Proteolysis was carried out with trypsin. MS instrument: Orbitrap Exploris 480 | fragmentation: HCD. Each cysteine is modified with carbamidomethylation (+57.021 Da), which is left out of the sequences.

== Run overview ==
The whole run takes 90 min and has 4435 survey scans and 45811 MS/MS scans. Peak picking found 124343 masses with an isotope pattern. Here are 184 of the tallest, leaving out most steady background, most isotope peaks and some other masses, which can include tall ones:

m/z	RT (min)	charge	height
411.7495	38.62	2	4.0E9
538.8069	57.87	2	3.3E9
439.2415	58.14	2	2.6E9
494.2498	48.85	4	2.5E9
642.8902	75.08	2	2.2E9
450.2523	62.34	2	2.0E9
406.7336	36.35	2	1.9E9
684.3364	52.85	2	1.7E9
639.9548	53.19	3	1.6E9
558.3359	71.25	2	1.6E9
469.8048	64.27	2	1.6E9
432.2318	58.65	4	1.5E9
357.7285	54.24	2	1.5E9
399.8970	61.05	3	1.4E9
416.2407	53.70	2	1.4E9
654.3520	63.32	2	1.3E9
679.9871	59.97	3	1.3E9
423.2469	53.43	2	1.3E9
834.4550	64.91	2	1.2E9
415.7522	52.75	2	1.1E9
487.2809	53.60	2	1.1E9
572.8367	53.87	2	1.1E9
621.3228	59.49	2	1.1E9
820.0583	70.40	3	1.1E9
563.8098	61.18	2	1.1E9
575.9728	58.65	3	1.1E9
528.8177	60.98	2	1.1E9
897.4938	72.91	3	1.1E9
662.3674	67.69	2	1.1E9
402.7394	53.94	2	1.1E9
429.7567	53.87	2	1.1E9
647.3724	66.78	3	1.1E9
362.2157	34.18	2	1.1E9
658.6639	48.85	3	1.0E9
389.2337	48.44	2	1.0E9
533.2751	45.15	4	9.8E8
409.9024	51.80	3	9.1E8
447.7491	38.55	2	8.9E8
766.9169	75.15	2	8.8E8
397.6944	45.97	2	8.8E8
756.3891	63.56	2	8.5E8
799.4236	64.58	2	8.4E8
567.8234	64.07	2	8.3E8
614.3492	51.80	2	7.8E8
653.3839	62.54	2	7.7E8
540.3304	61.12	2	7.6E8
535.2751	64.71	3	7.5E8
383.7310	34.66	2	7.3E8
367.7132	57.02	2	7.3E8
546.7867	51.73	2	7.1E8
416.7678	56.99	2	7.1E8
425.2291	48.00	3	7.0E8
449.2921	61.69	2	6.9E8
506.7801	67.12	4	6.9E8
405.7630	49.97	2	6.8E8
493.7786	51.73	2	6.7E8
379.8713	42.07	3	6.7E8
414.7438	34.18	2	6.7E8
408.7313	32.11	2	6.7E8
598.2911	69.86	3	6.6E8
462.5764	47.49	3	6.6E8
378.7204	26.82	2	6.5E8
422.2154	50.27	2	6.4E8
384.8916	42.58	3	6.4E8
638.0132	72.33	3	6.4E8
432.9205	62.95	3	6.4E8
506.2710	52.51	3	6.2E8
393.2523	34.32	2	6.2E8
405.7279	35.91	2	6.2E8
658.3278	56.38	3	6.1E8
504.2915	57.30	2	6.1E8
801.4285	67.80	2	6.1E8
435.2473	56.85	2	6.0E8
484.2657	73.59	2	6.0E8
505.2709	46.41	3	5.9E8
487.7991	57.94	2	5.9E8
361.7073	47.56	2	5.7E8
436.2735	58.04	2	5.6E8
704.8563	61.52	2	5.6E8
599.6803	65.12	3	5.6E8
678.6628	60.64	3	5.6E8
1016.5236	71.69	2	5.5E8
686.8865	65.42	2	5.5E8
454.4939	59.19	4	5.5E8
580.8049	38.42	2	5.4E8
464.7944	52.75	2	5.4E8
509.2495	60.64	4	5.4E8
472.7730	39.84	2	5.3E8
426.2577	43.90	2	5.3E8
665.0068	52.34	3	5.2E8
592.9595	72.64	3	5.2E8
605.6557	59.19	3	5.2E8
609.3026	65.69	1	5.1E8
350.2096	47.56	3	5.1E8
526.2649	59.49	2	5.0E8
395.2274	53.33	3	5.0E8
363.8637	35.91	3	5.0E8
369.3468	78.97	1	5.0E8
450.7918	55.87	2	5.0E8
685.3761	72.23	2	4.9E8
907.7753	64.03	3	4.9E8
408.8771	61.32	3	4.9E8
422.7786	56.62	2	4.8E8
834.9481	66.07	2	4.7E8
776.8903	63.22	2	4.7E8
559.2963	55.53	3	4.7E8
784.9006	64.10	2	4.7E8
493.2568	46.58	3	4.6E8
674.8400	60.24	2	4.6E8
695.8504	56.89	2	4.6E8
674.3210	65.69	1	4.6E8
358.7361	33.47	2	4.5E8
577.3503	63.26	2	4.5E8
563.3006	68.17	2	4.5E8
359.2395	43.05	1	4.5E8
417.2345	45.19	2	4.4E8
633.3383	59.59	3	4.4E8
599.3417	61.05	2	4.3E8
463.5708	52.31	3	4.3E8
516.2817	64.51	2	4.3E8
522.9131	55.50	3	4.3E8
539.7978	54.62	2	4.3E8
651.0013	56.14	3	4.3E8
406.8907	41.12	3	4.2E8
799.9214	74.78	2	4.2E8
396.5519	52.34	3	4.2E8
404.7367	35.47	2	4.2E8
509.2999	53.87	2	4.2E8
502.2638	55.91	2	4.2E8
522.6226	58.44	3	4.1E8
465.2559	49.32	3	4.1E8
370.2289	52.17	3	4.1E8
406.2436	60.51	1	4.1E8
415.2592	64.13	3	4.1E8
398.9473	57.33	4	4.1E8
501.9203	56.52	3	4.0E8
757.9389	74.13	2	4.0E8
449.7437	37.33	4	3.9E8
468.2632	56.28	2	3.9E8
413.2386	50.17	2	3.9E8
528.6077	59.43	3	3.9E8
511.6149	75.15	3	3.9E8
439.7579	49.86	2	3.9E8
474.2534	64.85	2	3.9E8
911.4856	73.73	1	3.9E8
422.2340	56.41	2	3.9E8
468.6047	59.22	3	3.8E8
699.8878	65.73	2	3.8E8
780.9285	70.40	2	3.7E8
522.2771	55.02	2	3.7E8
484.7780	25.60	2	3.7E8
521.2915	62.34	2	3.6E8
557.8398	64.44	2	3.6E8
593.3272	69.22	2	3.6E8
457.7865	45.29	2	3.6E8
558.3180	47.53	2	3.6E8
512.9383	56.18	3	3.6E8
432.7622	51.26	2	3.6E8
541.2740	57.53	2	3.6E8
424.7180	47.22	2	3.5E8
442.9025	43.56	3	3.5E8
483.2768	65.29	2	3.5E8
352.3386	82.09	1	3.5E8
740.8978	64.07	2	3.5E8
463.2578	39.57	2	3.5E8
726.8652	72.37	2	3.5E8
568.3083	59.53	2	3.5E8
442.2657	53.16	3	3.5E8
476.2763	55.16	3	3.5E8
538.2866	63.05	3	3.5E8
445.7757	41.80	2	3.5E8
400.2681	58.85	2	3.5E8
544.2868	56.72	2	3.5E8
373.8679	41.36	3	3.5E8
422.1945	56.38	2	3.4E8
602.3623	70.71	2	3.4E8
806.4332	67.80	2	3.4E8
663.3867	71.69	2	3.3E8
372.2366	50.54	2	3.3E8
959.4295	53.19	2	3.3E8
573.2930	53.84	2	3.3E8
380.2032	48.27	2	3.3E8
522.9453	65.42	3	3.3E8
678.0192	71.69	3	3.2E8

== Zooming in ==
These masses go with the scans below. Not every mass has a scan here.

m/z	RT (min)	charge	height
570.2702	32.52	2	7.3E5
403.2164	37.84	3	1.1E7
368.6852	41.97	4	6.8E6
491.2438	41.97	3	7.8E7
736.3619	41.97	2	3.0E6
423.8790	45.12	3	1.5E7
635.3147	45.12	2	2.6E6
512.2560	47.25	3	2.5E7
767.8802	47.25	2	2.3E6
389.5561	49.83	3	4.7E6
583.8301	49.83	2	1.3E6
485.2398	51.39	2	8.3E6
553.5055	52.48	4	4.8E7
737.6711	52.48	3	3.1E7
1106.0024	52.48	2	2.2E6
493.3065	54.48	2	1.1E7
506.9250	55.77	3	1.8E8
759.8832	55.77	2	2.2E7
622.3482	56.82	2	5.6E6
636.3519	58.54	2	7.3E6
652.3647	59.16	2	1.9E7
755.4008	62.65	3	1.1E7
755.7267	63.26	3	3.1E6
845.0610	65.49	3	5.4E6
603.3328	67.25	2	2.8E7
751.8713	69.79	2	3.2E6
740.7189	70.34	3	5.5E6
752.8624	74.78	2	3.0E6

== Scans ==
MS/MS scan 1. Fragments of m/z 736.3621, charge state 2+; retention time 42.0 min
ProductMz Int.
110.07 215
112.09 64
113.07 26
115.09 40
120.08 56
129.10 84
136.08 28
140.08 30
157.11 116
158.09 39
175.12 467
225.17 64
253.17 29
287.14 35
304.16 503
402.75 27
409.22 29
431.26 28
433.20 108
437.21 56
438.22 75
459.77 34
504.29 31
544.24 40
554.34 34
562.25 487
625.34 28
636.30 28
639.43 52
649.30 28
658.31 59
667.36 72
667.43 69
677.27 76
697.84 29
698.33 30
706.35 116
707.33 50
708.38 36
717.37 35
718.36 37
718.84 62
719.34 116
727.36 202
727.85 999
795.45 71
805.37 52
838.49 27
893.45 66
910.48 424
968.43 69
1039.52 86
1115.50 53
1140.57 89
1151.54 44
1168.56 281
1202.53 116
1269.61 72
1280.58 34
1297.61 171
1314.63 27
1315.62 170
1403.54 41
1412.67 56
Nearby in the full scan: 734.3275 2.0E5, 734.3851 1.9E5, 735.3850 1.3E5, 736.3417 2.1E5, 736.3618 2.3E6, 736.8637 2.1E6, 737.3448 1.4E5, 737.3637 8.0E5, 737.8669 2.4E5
Peaks accounted for:
- 112.09: imm. R-NH3
- 120.08: imm. F
- 136.08: imm. Y
- 157.11: y1-H2O
- 158.09: y1-NH3
- 175.12: y1
- 253.17: b2-NH3
- 287.14: y2-NH3
- 304.16: y2
- 433.20: y3
- 504.29: b4
- 544.24: y4-H2O
- 562.25: y4
- 649.30: b10++
- 658.31: y10++
- 667.36: b5
- 677.27: y5
- 727.36: p-H2O++
- 727.85: p-NH3++
- 795.45: b6
- 805.37: y6
- 893.45: b7-NH3
- 910.48: b7
- 968.43: y7
- 1039.52: b8
- 1115.50: y8
- 1140.57: a9
- 1151.54: b9-NH3
- 1168.56: b9
- 1202.53: y9
- 1269.61: a10
- 1280.58: b10-NH3
- 1297.61: b10
- 1315.62: y10
Possible identities:
1) RLSFYKDEEER, 99%

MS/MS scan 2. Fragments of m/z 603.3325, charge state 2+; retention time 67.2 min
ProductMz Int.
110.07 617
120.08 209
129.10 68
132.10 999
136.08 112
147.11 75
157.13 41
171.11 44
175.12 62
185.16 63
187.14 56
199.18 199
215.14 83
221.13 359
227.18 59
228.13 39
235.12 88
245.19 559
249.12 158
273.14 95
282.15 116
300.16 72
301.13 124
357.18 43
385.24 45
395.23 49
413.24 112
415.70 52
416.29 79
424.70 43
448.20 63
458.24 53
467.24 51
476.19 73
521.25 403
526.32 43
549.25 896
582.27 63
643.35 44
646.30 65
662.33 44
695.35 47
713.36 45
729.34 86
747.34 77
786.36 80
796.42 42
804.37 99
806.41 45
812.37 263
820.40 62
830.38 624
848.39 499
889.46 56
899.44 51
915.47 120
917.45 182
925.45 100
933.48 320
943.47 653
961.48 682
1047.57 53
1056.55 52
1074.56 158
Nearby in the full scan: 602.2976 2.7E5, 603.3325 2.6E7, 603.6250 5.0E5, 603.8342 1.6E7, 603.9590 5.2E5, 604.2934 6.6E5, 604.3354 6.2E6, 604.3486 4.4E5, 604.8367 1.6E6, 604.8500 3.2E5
Peaks accounted for:
- 110.07: imm. H
- 120.08: imm. F
- 132.10: y1
- 136.08: imm. Y
- 187.14: internal TL-CO
- 215.14: internal TL
- 221.13: a2
- 227.18: y2-H2O
- 235.12: internal HP
- 245.19: y2
- 249.12: b2
- 273.14: internal YH-CO
- 282.15: internal PTT-H2O
- 300.16: internal PTT
- 301.13: internal YH
- 413.24: internal PTTL
- 415.70: b7-H2O++
- 424.70: b7++
- 448.20: internal FYH
- 521.25: a4
- 526.32: internal PTTLL
- 549.25: b4
- 646.30: b5
- 729.34: b6-H2O
- 747.34: b6
- 820.40: a7
- 830.38: b7-H2O
- 848.39: b7
- 933.48: a8
- 943.47: b8-H2O
- 961.48: b8
- 1056.55: b9-H2O
- 1074.56: b9
Possible identities:
1) TFYHPTTLLI, 99%

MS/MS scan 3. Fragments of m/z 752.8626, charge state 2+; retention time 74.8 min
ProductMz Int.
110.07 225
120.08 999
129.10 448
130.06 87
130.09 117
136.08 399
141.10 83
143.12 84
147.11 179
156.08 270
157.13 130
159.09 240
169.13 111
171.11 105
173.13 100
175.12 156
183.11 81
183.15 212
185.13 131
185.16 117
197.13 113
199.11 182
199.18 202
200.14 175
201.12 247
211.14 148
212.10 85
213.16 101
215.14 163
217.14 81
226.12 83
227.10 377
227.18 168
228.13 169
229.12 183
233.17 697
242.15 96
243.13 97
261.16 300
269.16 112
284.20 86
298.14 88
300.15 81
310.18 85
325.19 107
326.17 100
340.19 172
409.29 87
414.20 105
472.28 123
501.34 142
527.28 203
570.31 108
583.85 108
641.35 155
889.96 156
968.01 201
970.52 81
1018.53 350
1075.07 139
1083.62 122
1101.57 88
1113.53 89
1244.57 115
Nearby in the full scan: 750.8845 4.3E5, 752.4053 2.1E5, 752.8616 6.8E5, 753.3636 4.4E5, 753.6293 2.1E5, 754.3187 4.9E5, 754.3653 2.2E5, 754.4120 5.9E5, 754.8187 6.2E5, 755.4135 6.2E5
Peaks accounted for:
- 110.07: imm. H
- 120.08: imm. F
- 156.08: y1
- 233.17: a2
- 242.15: internal IAG
- 261.16: b2
- 269.16: y2
- 570.31: y5
- 641.35: y6
- 1113.53: y10
- 1244.57: y11
Possible identities:
1) FIMDDEIAGMLLH, 85%

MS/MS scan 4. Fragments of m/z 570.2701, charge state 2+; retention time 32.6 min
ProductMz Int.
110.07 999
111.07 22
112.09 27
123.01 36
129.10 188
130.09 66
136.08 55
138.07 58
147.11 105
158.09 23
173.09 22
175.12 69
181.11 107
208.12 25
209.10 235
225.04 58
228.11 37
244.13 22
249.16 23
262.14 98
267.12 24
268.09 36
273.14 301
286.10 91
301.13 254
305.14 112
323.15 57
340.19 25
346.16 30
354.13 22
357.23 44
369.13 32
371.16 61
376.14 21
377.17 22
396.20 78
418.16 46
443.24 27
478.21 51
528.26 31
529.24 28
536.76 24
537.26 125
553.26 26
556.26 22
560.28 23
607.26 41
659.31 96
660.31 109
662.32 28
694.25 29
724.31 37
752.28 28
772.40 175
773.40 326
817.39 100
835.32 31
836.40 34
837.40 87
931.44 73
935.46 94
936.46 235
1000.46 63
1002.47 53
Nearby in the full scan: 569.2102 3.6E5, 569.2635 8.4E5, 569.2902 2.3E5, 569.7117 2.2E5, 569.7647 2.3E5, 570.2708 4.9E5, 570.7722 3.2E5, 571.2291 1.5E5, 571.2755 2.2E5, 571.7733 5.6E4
Peaks accounted for:
- 110.07: imm. H
- 129.10: y1-H2O
- 130.09: y1-NH3
- 147.11: y1
- 181.11: a2
- 209.10: b2
- 244.13: y2-H2O
- 262.14: y2
- 305.14: b3-H2O
- 323.15: b3
- 340.19: internal PIE
- 377.17: y3
- 478.21: y4
- 556.26: internal PIETD
- 607.26: y5
- 662.32: b6
- 817.39: y7
- 931.44: y8
- 1002.47: y9
Possible identities:
1) HANPIETDDK, 99%

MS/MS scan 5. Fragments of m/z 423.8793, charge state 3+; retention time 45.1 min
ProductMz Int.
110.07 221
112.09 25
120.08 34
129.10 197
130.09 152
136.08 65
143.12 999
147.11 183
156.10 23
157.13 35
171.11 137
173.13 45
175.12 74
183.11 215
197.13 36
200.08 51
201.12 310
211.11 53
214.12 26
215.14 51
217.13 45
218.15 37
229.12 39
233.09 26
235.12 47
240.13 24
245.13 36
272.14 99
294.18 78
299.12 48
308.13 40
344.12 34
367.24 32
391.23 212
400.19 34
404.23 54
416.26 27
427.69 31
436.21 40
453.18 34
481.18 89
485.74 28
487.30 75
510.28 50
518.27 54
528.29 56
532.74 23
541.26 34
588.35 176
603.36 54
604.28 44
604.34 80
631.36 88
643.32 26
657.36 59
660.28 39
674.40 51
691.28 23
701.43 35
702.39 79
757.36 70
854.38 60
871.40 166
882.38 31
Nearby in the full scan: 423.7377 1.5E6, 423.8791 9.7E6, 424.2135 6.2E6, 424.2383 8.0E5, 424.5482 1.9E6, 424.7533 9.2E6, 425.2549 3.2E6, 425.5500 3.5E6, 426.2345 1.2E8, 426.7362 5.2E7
Peaks accounted for:
- 110.07: imm. H
- 120.08: imm. F
- 129.10: y1-H2O
- 130.09: y1-NH3
- 143.12: a2
- 147.11: y1
- 171.11: b2
- 201.12: internal EV-CO
- 211.11: internal EV-H2O
- 214.12: internal VN
- 217.13: internal PF-CO
- 229.12: internal EV
- 235.12: internal HP
- 245.13: internal PF
- 294.18: y2
- 344.12: internal NNN[Deamidated]
- 391.23: y3
- 427.69: y7-NH3++
- 436.21: y7++
- 481.18: internal NNN[Deamidated]H
- 485.74: y8++
- 510.28: y4-H2O
- 528.29: y4
- 541.26: y9-H2O++
- 643.32: y5
- 757.36: y6
- 854.38: y7-NH3
- 871.40: y7
Possible identities:
1) GIEVNNN[Deamidated]HPFK, 95%

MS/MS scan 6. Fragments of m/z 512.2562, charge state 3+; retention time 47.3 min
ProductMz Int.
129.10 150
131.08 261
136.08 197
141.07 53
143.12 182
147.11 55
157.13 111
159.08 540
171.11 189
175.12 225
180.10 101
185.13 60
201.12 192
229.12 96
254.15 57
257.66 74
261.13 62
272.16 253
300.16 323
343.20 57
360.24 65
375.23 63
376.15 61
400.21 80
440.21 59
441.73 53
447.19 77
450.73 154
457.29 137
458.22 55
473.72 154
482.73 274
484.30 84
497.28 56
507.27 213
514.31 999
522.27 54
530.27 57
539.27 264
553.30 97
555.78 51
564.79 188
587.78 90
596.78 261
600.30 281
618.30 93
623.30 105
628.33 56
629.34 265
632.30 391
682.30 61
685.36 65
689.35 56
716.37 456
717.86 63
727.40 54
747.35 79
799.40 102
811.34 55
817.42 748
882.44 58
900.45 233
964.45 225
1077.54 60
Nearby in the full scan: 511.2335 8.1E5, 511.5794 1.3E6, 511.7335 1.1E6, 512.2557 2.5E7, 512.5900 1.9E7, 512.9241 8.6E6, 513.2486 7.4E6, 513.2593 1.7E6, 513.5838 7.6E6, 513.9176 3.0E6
Peaks accounted for:
- 131.08: a2
- 141.07: b2-H2O
- 143.12: internal GL-CO
- 157.13: internal LA-CO
- 159.08: b2
- 171.11: internal GL
- 175.12: y1
- 185.13: internal LA
- 201.12: internal DL-CO
- 229.12: internal DL
- 254.15: b3-H2O
- 257.66: y5++
- 261.13: internal LM[Oxidation]
- 272.16: b3
- 300.16: internal LAD
- 343.20: b4
- 360.24: y3
- 376.15: internal DLM[Oxidation]
- 400.21: y8-H2O++
- 440.21: b5-H2O
- 447.19: internal ADLM[Oxidation]
- 450.73: y9-CH4SO++
- 457.29: y4
- 458.22: b5
- 473.72: y9-H2O++
- 482.73: y9++
- 497.28: y5-NH3
- 507.27: y10-CH4SO++
- 514.31: y5
- 530.27: y10-H2O++
- 539.27: y10++
- 553.30: b6-H2O
- 564.79: y11-CH4SO++
- 587.78: y11-H2O++
- 596.78: y11++
- 600.30: y12-CH4SO++
- 623.30: y12-H2O++
- 629.34: y6
- 632.30: y12++
- 716.37: y7
- 799.40: y8-H2O
- 817.42: y8
- 900.45: y9-CH4SO
- 964.45: y9
- 1077.54: y10
Possible identities:
1) TGLADLM[Oxidation]TSDGPGKR, 99%

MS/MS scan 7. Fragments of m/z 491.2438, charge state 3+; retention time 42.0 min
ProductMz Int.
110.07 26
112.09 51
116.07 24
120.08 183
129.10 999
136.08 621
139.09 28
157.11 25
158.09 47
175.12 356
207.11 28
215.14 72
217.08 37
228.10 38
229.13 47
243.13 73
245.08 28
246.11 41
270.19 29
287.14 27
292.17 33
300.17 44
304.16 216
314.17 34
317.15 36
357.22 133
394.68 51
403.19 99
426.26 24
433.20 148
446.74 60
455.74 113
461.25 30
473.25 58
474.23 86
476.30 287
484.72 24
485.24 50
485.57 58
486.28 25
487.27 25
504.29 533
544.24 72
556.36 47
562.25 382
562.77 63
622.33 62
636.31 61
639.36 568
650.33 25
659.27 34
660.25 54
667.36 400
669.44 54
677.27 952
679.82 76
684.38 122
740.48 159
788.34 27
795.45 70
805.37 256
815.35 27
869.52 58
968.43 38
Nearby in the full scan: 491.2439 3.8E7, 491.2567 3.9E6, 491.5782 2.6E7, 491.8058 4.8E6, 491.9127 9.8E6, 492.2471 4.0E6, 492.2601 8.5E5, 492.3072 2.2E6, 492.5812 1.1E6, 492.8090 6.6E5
Same neutral mass as scan 1, in a different charge state and at about the same time. The peaks in common include that scan's b6, y1, y2, y3, y4, y5, y6 and y7.
Peaks accounted for:
- 112.09: imm. R-NH3
- 120.08: imm. F
- 136.08: imm. Y
- 157.11: y1-H2O
- 158.09: y1-NH3
- 175.12: y1
- 217.08: internal DE-CO
- 245.08: internal DE
- 270.19: b2
- 287.14: y2-NH3
- 292.17: internal YK
- 304.16: y2
- 357.22: b3
- 394.68: y6-NH3++
- 403.19: y6++
- 433.20: y3
- 446.74: b7-H2O++
- 455.74: b7++
- 476.30: a4
- 484.72: y7++
- 485.24: p-H2O+++
- 485.57: p-NH3+++
- 486.28: b4-H2O
- 487.27: b4-NH3
- 504.29: b4
- 544.24: y4-H2O
- 562.25: y4
- 639.36: a5
- 650.33: b5-NH3
- 659.27: y5-H2O
- 660.25: y5-NH3
- 667.36: b5
- 677.27: y5
- 788.34: y6-NH3
- 795.45: b6
- 805.37: y6
- 968.43: y7
Possible identities:
1) RLSFYKDEEER, 99%
Likely co-fragmented peptide: IEAIVRPGK, 2+, precursor 491.81. Ions: b2 243.13, b3 314.17, y5 556.36, y6 669.44, y7 740.48, y8 869.52

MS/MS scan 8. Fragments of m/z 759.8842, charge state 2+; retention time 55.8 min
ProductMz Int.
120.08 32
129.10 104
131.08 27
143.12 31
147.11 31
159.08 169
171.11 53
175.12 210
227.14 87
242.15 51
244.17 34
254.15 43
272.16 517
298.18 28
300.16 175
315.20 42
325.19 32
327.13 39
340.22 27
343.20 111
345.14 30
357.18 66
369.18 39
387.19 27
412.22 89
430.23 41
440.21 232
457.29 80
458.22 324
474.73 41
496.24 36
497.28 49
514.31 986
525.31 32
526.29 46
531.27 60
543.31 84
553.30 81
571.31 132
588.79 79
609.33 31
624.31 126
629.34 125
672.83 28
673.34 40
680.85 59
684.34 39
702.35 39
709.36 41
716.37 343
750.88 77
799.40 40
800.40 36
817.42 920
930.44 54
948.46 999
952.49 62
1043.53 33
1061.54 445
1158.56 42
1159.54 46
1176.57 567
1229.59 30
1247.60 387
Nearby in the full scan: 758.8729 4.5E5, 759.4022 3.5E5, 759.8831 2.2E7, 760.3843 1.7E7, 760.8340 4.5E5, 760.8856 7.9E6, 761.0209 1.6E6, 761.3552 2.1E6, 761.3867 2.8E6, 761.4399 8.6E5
Against scan 6, the neutral mass is about 15.99 Da lighter. Recurring here: that scan's b4, b5, y1, y4, y5, y6, y7 and y8. Moved by the same mass, divided by the ion's charge: that scan's y9 to 948.46, y9++ to 474.73, y10 to 1061.54, y10++ to 531.27, y11++ to 588.79.
Peaks accounted for:
- 131.08: a2
- 143.12: internal GL-CO
- 159.08: b2
- 171.11: internal GL
- 175.12: y1
- 242.15: internal GLA
- 244.17: a3
- 254.15: b3-H2O
- 272.16: b3
- 300.16: internal LAD
- 315.20: a4
- 325.19: b4-H2O
- 327.13: internal DGPG
- 343.20: b4
- 357.18: internal GLAD
- 430.23: a5
- 440.21: b5-H2O
- 457.29: y4
- 458.22: b5
- 474.73: y9++
- 497.28: y5-NH3
- 514.31: y5
- 531.27: y10++
- 543.31: a6
- 553.30: b6-H2O
- 571.31: b6
- 588.79: y11++
- 624.31: y12++
- 629.34: y6
- 672.83: b14++
- 673.34: b14++ isotope
- 680.85: y13++
- 684.34: b7-H2O
- 702.35: b7
- 709.36: y14++
- 716.37: y7
- 750.88: p-H2O++
- 799.40: y8-H2O
- 817.42: y8
- 930.44: y9-H2O
- 948.46: y9
- 1043.53: y10-H2O
- 1061.54: y10
- 1158.56: y11-H2O
- 1176.57: y11
- 1229.59: y12-H2O
- 1247.60: y12
Possible identities:
1) TGLADLMTSDGPGKR, 99%

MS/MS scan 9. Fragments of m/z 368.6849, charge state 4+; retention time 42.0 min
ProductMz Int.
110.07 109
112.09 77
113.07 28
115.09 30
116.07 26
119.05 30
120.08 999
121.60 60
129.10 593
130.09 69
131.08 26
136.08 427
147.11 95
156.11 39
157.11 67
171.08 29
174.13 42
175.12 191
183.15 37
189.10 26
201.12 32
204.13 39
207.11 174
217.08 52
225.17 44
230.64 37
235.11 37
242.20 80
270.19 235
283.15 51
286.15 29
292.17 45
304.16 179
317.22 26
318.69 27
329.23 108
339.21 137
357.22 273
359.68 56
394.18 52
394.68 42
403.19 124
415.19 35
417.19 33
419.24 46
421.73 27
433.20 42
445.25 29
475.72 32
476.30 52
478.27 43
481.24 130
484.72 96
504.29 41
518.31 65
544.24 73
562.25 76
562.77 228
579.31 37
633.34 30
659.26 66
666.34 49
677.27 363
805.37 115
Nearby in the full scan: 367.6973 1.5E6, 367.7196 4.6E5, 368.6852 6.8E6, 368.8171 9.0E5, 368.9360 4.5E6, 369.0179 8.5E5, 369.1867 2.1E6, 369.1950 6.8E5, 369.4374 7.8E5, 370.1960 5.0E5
The same neutral mass as scan 1, in a different charge state and at about the same time. The peaks in common include that scan's b4, y1, y2, y3, y4, y5 and y6.
Peaks accounted for:
- 112.09: imm. R-NH3
- 120.08: imm. F
- 136.08: imm. Y
- 157.11: y1-H2O
- 175.12: y1
- 201.12: internal LS
- 207.11: internal SF-CO
- 235.11: internal SF
- 242.20: a2
- 270.19: b2
- 286.15: y2-H2O
- 292.17: internal YK
- 304.16: y2
- 329.23: a3
- 339.21: b3-H2O
- 357.22: b3
- 394.18: y6-H2O++
- 394.68: y6-NH3++
- 403.19: y6++
- 415.19: y3-H2O
- 433.20: y3
- 475.72: y7-H2O++
- 476.30: a4
- 484.72: y7++
- 504.29: b4
- 544.24: y4-H2O
- 562.25: y4
- 659.26: y5-H2O
- 677.27: y5
- 805.37: y6
Possible identities:
1) RLSFYKDEEER, 99%

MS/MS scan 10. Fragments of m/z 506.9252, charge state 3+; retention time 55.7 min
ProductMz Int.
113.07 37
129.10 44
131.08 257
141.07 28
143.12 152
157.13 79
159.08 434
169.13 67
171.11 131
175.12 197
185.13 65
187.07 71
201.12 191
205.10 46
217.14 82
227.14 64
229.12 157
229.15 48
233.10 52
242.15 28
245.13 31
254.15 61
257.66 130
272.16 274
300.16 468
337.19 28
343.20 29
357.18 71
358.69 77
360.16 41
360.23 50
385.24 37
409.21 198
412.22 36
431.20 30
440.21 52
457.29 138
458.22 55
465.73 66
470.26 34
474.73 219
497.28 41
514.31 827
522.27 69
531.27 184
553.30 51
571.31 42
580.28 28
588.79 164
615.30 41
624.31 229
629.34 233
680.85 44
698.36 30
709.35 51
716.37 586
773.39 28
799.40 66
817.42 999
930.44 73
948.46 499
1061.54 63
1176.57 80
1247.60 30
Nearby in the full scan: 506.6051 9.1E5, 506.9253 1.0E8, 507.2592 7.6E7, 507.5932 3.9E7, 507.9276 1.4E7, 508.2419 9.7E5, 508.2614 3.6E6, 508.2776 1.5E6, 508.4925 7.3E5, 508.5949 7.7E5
Same neutral mass as scan 8, at another charge and at about the same time. Recurring here: that scan's y10, y10++, y11, y11++, y12, y12++, y13++ and y14++.
Peaks accounted for:
- 131.08: a2
- 141.07: b2-H2O
- 143.12: internal GL-CO
- 157.13: internal LA-CO
- 159.08: b2
- 171.11: internal GL
- 175.12: y1
- 185.13: internal LA
- 187.07: internal AD
- 201.12: internal DL-CO
- 205.10: internal MT-CO
- 217.14: internal LM-CO
- 229.12: internal DL
- 229.15: y4++
- 233.10: internal MT
- 242.15: internal GLA
- 245.13: internal LM
- 254.15: b3-H2O
- 257.66: y5++
- 272.16: b3
- 300.16: internal LAD
- 343.20: b4
- 357.18: internal GLAD
- 358.69: y7++
- 360.16: internal DLM
- 360.23: y3
- 409.21: y8++
- 431.20: internal ADLM
- 440.21: b5-H2O
- 457.29: y4
- 458.22: b5
- 465.73: y9-H2O++
- 474.73: y9++
- 497.28: y5-NH3
- 514.31: y5
- 522.27: y10-H2O++
- 531.27: y10++
- 553.30: b6-H2O
- 571.31: b6
- 580.28: y11-NH3++
- 588.79: y11++
- 615.30: y12-H2O++
- 624.31: y12++
- 629.34: y6
- 680.85: y13++
- 698.36: y7-H2O
- 709.35: y14++
- 716.37: y7
- 799.40: y8-H2O
- 817.42: y8
- 930.44: y9-H2O
- 948.46: y9
- 1061.54: y10
- 1176.57: y11
- 1247.60: y12
Possible identities:
1) TGLADLMTSDGPGKR, 99%

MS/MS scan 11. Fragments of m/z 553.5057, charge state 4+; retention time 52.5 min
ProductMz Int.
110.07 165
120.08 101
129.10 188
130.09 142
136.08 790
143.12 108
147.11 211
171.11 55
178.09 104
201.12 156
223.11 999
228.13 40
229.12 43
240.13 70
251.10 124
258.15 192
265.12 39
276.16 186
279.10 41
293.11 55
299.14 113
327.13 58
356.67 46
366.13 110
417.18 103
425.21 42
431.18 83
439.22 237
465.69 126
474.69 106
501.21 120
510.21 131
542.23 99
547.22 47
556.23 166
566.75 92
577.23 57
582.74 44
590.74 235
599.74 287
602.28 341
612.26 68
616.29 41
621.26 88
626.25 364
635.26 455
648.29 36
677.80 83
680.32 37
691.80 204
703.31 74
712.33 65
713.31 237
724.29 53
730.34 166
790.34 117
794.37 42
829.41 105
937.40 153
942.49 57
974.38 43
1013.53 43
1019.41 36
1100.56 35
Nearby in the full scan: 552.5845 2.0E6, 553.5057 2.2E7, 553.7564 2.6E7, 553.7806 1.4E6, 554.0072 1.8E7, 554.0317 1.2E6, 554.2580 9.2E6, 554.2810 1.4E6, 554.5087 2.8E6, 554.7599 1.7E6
Peaks accounted for:
- 110.07: imm. H
- 129.10: y1-H2O
- 130.09: y1-NH3
- 136.08: imm. Y
- 147.11: y1
- 201.12: internal DL-CO
- 223.11: a2
- 228.13: internal VQ
- 229.12: internal DL
- 251.10: b2
- 258.15: y2-H2O
- 265.12: internal YE-CO
- 276.16: y2
- 279.10: internal YD
- 293.11: internal YE
- 299.14: internal YY-CO
- 327.13: internal YY
- 356.67: y5-H2O++
- 366.13: b3
- 439.22: y3
- 547.22: b9-H2O++
- 556.23: b9++
- 590.74: b10-H2O++
- 599.74: b10++
- 602.28: y4
- 626.25: b11-H2O++
- 635.26: b11++
- 691.80: b12++
- 712.33: y5-H2O
- 713.31: y5-NH3
- 730.34: y5
- 829.41: y6
- 942.49: y7
- 974.38: b8
- 1013.53: y8
- 1100.56: y9
Possible identities:
1) SYDLDHQDHSALVQYYEK, 99%

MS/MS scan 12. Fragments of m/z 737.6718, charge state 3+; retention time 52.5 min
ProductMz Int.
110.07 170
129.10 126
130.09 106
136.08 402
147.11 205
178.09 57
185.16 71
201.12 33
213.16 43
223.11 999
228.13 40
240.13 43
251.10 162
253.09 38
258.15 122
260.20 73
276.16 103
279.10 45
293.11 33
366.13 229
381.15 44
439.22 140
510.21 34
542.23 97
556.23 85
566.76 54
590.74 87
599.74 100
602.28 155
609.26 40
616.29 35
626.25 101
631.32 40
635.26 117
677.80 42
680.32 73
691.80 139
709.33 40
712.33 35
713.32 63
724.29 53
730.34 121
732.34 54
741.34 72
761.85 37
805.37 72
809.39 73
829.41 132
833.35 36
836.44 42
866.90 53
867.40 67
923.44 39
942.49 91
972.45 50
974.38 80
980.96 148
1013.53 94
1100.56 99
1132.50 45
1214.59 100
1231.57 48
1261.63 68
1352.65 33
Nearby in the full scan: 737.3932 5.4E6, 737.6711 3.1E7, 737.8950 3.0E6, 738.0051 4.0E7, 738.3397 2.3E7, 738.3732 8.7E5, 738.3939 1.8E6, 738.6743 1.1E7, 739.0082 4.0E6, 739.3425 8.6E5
The same neutral mass as scan 11, in a different charge state and at about the same time. Recurring here: scan 11's y2, y3, y4, y5, y6, y7, y8 and y9.
Peaks accounted for:
- 110.07: imm. H
- 129.10: y1-H2O
- 130.09: y1-NH3
- 136.08: imm. Y
- 147.11: y1
- 185.16: internal LV-CO
- 213.16: internal LV
- 223.11: a2
- 228.13: internal VQ
- 251.10: b2
- 253.09: internal DH
- 258.15: y2-H2O
- 276.16: y2
- 279.10: internal YD
- 293.11: internal YE
- 366.13: b3
- 381.15: internal DHQ
- 439.22: y3
- 556.23: b9++
- 590.74: b10-H2O++
- 599.74: b10++
- 602.28: y4
- 626.25: b11-H2O++
- 635.26: b11++
- 691.80: b12++
- 712.33: y5-H2O
- 713.32: y5-NH3
- 730.34: y5
- 741.34: b13++
- 805.37: b14++
- 809.39: y13++
- 829.41: y6
- 866.90: y14++
- 867.40: y14++ isotope
- 923.44: y15++
- 942.49: y7
- 972.45: y16-NH3++
- 974.38: b8
- 980.96: y16++
- 1013.53: y8
- 1100.56: y9
- 1352.65: y11
Possible identities:
1) SYDLDHQDHSALVQYYEK, 99%

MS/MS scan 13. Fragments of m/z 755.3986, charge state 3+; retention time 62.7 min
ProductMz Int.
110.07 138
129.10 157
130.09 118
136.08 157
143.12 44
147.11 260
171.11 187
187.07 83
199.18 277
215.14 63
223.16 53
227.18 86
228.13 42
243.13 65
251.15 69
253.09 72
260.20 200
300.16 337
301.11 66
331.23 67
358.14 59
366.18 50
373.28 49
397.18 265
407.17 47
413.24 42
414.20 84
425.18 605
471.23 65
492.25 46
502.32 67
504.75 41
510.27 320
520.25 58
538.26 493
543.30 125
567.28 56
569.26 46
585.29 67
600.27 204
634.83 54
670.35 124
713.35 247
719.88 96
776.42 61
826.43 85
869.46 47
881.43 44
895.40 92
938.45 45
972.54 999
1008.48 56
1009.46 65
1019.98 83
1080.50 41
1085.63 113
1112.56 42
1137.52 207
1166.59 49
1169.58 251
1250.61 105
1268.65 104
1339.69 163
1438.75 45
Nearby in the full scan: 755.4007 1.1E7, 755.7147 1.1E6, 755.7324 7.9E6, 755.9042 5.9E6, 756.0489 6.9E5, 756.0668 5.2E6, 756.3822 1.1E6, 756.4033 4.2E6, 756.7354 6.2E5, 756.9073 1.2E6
Peaks accounted for:
- 110.07: imm. H
- 129.10: y1-H2O
- 130.09: y1-NH3
- 143.12: a2
- 147.11: y1
- 171.11: b2
- 228.13: internal AVG
- 260.20: y2
- 300.16: b3
- 301.11: internal NGE
- 331.23: y3
- 413.24: b4
- 414.20: internal GELN
- 567.28: b6-NH3
- 585.29: y11++
- 634.83: y12++
- 670.35: y13++
- 713.35: b7
- 719.88: y14++
- 776.42: y15++
- 826.43: b8
- 869.46: y17++
- 1112.56: y10
- 1169.58: y11
- 1268.65: y12
- 1339.69: y13
- 1438.75: y14
Possible identities:
1) LGELNGELVAVGSDHEEALALK, 99%

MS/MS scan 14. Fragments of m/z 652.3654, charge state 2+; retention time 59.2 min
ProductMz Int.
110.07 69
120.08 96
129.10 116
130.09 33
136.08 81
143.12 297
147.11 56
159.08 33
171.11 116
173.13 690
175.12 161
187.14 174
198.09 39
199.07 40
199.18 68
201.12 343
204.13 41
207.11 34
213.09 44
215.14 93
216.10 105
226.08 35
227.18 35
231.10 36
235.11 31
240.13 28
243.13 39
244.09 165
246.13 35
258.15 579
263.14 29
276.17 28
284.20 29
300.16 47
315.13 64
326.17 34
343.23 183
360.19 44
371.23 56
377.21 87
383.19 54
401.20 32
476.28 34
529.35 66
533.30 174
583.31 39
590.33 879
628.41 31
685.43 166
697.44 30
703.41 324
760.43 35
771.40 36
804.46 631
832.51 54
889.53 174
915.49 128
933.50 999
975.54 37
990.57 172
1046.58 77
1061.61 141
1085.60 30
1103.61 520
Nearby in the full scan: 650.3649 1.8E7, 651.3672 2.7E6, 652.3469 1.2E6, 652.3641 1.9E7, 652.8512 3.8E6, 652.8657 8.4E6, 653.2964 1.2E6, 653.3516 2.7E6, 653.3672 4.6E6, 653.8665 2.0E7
Peaks accounted for:
- 143.12: internal LG-CO
- 171.11: internal LG
- 173.13: a2
- 175.12: y1
- 187.14: internal TL-CO
- 201.12: b2
- 213.09: internal ET-H2O
- 215.14: internal TL
- 231.10: internal ET
- 240.13: b3-H2O
- 243.13: internal IE
- 258.15: b3
- 276.17: y2
- 284.20: internal LGI
- 300.16: internal GIE
- 343.23: a4
- 360.19: y3-NH3
- 371.23: b4
- 377.21: y3
- 401.20: internal GIET
- 476.28: y4
- 533.30: y5
- 583.31: b6-H2O
- 590.33: y6
- 703.41: y7
- 804.46: y8
- 915.49: y9-H2O
- 933.50: y9
- 1046.58: y10
- 1085.60: y11-H2O
- 1103.61: y11
Possible identities:
1) SLGIETLGGVTTR, 99%

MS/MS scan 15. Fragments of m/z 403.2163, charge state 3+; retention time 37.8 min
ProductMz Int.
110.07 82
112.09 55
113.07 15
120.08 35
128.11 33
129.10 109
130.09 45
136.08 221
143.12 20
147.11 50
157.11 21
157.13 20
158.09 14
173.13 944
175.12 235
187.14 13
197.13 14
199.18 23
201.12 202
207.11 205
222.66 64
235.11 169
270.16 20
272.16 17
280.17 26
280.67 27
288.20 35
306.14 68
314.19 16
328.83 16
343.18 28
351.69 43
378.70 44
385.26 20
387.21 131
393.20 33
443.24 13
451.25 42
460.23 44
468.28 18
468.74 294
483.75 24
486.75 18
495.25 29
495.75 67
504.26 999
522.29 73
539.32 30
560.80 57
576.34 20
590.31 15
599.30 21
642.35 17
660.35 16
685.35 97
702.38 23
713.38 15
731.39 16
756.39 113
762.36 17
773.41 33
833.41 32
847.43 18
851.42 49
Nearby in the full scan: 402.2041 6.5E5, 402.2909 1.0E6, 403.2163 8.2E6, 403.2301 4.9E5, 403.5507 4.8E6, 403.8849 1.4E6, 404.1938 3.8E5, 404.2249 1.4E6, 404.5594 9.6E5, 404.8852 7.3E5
Peaks accounted for:
- 110.07: imm. H
- 112.09: imm. R-NH3
- 136.08: imm. Y
- 157.11: y1-H2O
- 158.09: y1-NH3
- 173.13: a2
- 175.12: y1
- 201.12: b2
- 207.11: internal AY-CO
- 235.11: internal AY
- 270.16: y4++
- 272.16: b3
- 306.14: internal AYA
- 314.19: y2-NH3
- 343.18: y5-NH3++
- 351.69: y5++
- 378.70: y6-NH3++
- 387.21: y6++
- 451.25: y3-NH3
- 460.23: y7-NH3++
- 468.28: y3
- 468.74: y7++
- 495.75: y8-NH3++
- 504.26: y8++
- 522.29: y4-NH3
- 539.32: y4
- 560.80: y9++
- 685.35: y5-NH3
- 702.38: y5
- 756.39: y6-NH3
- 773.41: y6
Possible identities:
1) SLAYAYAHRR, 99%

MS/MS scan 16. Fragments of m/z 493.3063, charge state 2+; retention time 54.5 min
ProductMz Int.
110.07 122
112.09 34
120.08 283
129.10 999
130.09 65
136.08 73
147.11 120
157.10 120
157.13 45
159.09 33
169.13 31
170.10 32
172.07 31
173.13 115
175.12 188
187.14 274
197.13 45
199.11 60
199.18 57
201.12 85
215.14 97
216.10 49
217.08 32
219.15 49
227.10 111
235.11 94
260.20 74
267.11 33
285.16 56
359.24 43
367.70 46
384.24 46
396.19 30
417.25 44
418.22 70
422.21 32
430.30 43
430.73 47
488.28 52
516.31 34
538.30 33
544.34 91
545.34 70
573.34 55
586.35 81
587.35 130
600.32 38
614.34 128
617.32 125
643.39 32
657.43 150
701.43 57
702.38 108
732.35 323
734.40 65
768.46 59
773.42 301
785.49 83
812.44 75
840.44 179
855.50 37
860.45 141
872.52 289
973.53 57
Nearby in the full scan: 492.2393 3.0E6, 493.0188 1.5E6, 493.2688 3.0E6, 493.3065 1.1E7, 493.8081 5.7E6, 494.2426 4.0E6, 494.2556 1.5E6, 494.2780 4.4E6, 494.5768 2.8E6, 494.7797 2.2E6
Peaks accounted for:
- 129.10: y1-H2O
- 130.09: y1-NH3
- 147.11: y1
- 173.13: a2
- 201.12: b2
- 260.20: y2
- 430.30: y4
- 538.30: b5-H2O
- 544.34: y5
- 657.43: y6
- 768.46: y7-NH3
- 785.49: y7
- 855.50: y8-NH3
- 872.52: y8
Possible identities:
1) ISQLNGIIK, 99%
Likely co-fragmented peptide: KMQEDFEGVLER, 3+, precursor 494.24. Ions: y1 175.12, y3 417.25, y4 516.31, y5 573.34, y6 702.38

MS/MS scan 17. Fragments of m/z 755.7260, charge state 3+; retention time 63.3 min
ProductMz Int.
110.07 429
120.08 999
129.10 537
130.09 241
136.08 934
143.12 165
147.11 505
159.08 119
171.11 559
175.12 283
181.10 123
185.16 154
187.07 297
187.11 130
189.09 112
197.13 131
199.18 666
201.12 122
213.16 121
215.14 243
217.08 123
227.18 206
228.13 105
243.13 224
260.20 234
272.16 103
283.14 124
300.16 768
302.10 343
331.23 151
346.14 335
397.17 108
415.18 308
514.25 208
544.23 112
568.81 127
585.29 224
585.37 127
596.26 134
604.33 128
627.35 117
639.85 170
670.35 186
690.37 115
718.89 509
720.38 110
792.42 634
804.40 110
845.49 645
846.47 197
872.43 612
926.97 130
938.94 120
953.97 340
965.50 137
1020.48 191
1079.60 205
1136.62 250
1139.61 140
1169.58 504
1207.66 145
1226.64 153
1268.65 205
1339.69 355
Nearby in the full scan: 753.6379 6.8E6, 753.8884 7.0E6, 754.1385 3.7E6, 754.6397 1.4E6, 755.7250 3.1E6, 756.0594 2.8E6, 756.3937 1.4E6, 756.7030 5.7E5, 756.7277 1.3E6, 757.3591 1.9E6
Relative to scan 13, the neutral mass is about 0.98 Da heavier. Shared peaks include that scan's b3, y1, y2, y3, y11, y12, y13 and y13++.
Peaks accounted for:
- 110.07: imm. H
- 129.10: y1-H2O
- 130.09: y1-NH3
- 143.12: a2
- 147.11: y1
- 171.11: b2
- 228.13: internal AVG
- 260.20: y2
- 272.16: a3
- 300.16: b3
- 302.10: internal N[Deamidated]GE
- 331.23: y3
- 415.18: internal GELN[Deamidated]
- 585.29: b6
- 670.35: y13++
- 926.97: y18++
- 1169.58: y11
- 1268.65: y12
- 1339.69: y13
Possible identities:
1) LGELN[Deamidated]GELVAVGSDHEEALALK, 90%

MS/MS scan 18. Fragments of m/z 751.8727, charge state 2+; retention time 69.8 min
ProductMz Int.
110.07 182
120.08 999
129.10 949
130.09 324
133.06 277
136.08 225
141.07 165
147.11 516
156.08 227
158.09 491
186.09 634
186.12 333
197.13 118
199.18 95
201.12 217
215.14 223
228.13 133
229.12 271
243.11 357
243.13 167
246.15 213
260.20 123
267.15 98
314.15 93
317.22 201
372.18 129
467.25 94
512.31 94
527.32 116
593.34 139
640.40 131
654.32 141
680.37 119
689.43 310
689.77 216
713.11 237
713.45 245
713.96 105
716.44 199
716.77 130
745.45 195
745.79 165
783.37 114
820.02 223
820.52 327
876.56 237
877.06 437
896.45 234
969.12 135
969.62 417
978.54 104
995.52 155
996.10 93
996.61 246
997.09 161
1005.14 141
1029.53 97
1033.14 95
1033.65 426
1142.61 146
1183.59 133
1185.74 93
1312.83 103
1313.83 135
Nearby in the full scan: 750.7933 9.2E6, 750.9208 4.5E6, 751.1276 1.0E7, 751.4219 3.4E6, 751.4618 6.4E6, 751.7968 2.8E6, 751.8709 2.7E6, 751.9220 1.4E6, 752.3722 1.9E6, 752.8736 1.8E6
Peaks accounted for:
- 120.08: imm. F
- 129.10: y1-H2O
- 130.09: y1-NH3
- 136.08: imm. Y
- 147.11: y1
- 654.32: y5
- 783.37: y6
- 896.45: y7
- 995.52: y8
- 1183.59: y10
Possible identities:
1) ATFGMVLEGTWYK, 99%

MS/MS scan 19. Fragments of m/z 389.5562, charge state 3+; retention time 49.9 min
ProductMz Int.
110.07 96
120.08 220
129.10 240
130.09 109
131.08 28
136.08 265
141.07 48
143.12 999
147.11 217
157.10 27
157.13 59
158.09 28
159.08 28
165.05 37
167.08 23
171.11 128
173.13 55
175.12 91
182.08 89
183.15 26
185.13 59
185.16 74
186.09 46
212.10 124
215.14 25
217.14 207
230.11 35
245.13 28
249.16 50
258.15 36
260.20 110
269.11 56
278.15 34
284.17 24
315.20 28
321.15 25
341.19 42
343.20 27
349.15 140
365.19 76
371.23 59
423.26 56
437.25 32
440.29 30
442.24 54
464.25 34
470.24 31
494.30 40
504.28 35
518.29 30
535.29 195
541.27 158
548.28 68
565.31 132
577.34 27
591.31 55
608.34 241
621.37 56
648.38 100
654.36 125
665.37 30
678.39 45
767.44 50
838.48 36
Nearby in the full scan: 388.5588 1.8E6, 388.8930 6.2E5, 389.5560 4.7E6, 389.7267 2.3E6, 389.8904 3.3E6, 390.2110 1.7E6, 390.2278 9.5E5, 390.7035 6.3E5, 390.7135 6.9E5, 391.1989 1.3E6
Peaks accounted for:
- 110.07: imm. H
- 129.10: y1-H2O
- 130.09: y1-NH3
- 143.12: a2
- 147.11: y1
- 171.11: b2
- 212.10: internal GTA-H2O
- 230.11: internal GTA
- 284.17: y2
- 341.19: y3
- 343.20: internal IGTA
- 470.24: y4
- 541.27: y5
- 654.36: y6
- 767.44: y7
- 838.48: y8
Possible identities:
1) GIGTALIAEGHK, 99%

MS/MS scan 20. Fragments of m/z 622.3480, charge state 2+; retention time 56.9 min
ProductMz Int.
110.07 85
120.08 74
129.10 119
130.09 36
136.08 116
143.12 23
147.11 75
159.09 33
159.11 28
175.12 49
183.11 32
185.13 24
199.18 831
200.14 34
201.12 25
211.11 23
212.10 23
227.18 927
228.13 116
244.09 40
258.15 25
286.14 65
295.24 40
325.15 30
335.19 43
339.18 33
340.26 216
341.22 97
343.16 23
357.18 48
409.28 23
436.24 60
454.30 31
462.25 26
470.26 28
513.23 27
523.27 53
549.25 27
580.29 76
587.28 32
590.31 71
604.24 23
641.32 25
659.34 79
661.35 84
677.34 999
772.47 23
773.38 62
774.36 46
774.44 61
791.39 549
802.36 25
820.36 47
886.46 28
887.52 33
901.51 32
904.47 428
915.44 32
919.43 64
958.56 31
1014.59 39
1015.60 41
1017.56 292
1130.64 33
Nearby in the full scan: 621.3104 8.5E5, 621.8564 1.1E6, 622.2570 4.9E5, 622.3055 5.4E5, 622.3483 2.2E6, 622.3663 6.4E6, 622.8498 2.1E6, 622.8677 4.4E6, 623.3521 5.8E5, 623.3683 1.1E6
Peaks accounted for:
- 129.10: y1-H2O
- 130.09: y1-NH3
- 147.11: y1
- 258.15: a3
- 286.14: b3
- 357.18: b4
- 462.25: y4
- 470.26: b5
- 590.31: y6
- 661.35: y7
- 774.44: y8
- 887.52: y9
- 958.56: y10
Possible identities:
1) ADVALIAGATVDK, 90%
Likely co-fragmented peptide: LLIINPGSTSTK, 2+, precursor 622.37. Ions: b2 227.18, y3 335.19, b3 340.26, y4 436.24, y5 523.27, y6 580.29, y7 677.34, y8 791.39, y9 904.47, y10 1017.56, y11 1130.64

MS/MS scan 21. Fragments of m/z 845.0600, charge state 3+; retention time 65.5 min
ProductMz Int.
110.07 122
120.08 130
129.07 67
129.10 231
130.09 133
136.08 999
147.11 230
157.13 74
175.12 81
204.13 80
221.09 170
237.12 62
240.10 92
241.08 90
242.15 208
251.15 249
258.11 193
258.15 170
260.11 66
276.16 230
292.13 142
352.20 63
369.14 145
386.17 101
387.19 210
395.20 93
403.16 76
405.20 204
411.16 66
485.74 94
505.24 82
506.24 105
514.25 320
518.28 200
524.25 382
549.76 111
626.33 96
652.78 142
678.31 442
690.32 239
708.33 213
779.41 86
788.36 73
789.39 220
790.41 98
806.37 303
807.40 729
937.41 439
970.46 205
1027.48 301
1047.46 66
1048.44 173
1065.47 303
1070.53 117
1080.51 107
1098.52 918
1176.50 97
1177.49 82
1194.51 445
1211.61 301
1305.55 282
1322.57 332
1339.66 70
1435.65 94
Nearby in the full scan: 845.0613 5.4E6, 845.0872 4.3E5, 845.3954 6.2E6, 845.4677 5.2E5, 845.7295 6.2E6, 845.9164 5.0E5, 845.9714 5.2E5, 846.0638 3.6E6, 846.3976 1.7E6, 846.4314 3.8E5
Peaks accounted for:
- 110.07: imm. H
- 129.07: internal GA
- 129.10: y1-H2O
- 130.09: y1-NH3
- 136.08: imm. Y
- 147.11: y1
- 221.09: internal YG
- 240.10: internal QE-H2O
- 242.15: internal IQ
- 251.15: b2
- 258.11: internal QE
- 258.15: y2-H2O
- 260.11: internal QM
- 276.16: y2
- 292.13: internal YGA
- 352.20: b3
- 386.17: internal QEQ
- 387.19: y3-H2O
- 395.20: b8-H2O++
- 403.16: internal CLE
- 405.20: y3
- 411.16: internal HTGD
- 485.74: b9++
- 505.24: b10-H2O++
- 506.24: b5-H2O
- 514.25: b10++
- 518.28: y4
- 524.25: b5
- 549.76: b11++
- 652.78: y10-H2O++
- 678.31: y5
- 690.32: b7-H2O
- 708.33: b7
- 779.41: a8
- 788.36: y6-H2O
- 789.39: b8-H2O
- 806.37: y6
- 807.40: b8
- 937.41: y7
- 970.46: b9
- 1027.48: b10
- 1047.46: y8-H2O
- 1048.44: y8-NH3
- 1065.47: y8
- 1070.53: a11
- 1080.51: b11-H2O
- 1098.52: b11
- 1176.50: y9-H2O
- 1177.49: y9-NH3
- 1194.51: y9
- 1211.61: b12
- 1305.55: y10-NH3
- 1322.57: y10
- 1339.66: b13
- 1435.65: y11
Possible identities:
1) LHTGDPSVYGAIQEQMQCLEEK, 99%

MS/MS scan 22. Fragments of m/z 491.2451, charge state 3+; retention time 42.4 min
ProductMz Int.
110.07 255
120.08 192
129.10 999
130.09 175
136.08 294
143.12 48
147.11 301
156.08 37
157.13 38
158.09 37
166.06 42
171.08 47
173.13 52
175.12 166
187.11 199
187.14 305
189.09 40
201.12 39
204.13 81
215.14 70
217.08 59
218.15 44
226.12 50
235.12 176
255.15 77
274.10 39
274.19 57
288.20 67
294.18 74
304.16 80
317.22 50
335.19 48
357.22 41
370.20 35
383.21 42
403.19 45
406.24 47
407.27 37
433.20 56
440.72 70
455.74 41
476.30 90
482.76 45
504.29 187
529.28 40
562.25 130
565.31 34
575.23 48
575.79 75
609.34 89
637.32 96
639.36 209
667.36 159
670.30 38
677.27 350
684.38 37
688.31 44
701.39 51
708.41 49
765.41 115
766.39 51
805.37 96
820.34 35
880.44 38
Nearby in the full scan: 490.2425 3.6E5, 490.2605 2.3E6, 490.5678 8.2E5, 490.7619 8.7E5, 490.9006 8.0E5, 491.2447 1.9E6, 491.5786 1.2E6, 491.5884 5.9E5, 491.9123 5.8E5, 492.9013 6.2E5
Same neutral mass as scan 9, in a different charge state and at about the same time. The peaks in common include scan 9's b4, y1, y2, y3, y4, y5, y6 and y6++.
Peaks accounted for:
- 120.08: imm. F
- 136.08: imm. Y
- 158.09: y1-NH3
- 175.12: y1
- 304.16: y2
- 357.22: b3
- 403.19: y6++
- 433.20: y3
- 455.74: b7++
- 476.30: a4
- 504.29: b4
- 562.25: y4
- 639.36: a5
- 667.36: b5
- 677.27: y5
- 805.37: y6
Possible identities:
1) RLSFYKDEEER, 99%

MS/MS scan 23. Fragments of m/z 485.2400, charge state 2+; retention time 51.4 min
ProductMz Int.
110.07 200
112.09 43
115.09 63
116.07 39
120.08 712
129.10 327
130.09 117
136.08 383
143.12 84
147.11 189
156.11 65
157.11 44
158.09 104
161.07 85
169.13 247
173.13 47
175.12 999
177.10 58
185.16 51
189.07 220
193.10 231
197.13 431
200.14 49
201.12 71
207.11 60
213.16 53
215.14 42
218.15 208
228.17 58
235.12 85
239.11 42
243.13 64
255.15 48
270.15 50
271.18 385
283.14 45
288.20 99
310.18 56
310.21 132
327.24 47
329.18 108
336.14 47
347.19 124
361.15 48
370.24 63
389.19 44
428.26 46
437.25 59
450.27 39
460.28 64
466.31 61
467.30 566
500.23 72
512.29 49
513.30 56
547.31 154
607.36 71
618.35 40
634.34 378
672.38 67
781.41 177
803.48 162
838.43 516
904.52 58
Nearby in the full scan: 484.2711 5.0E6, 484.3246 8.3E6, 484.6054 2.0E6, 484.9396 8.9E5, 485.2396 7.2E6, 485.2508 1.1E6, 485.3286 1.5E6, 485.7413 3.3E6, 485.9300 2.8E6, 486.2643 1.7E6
Peaks accounted for:
- 120.08: imm. F
- 129.10: y1-H2O
- 130.09: y1-NH3
- 147.11: y1
- 161.07: a2
- 189.07: b2
- 200.14: y2-H2O
- 201.12: y2-NH3
- 218.15: y2
- 329.18: y3-H2O
- 336.14: b3
- 347.19: y3
- 460.28: y4
- 547.31: y5
- 634.34: y6
- 781.41: y7
- 838.43: y8
Possible identities:
1) MGFSSIEAK, 99%
Likely co-fragmented peptide: GYPPHTPVAVVYR, 3+, precursor 485.93. Ions: y1 175.12, y3 437.25, y5 607.36, y7 803.48, y8 904.52

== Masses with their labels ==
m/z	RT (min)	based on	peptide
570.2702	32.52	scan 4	HANPIETDDK
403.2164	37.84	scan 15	SLAYAYAHRR
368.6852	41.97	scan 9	RLSFYKDEEER
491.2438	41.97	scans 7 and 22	RLSFYKDEEER
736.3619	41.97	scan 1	RLSFYKDEEER
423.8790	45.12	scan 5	GIEVNNN[Deamidated]HPFK
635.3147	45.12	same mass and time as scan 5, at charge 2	GIEVNNN[Deamidated]HPFK
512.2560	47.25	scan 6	TGLADLM[Oxidation]TSDGPGKR
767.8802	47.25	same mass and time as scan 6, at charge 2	TGLADLM[Oxidation]TSDGPGKR
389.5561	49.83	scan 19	GIGTALIAEGHK
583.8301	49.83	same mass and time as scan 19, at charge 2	GIGTALIAEGHK
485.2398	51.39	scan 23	MGFSSIEAK
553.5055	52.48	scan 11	SYDLDHQDHSALVQYYEK
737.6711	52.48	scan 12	SYDLDHQDHSALVQYYEK
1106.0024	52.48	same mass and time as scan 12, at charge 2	SYDLDHQDHSALVQYYEK
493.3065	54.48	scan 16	ISQLNGIIK
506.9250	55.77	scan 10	TGLADLMTSDGPGKR
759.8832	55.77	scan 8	TGLADLMTSDGPGKR
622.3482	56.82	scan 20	ADVALIAGATVDK
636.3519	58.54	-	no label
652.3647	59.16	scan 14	SLGIETLGGVTTR
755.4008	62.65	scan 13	LGELNGELVAVGSDHEEALALK
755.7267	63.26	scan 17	LGELN[Deamidated]GELVAVGSDHEEALALK
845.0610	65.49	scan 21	LHTGDPSVYGAIQEQMQCLEEK
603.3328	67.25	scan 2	TFYHPTTLLI
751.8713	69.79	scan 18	ATFGMVLEGTWYK
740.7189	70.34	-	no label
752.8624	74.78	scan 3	FIMDDEIAGMLLH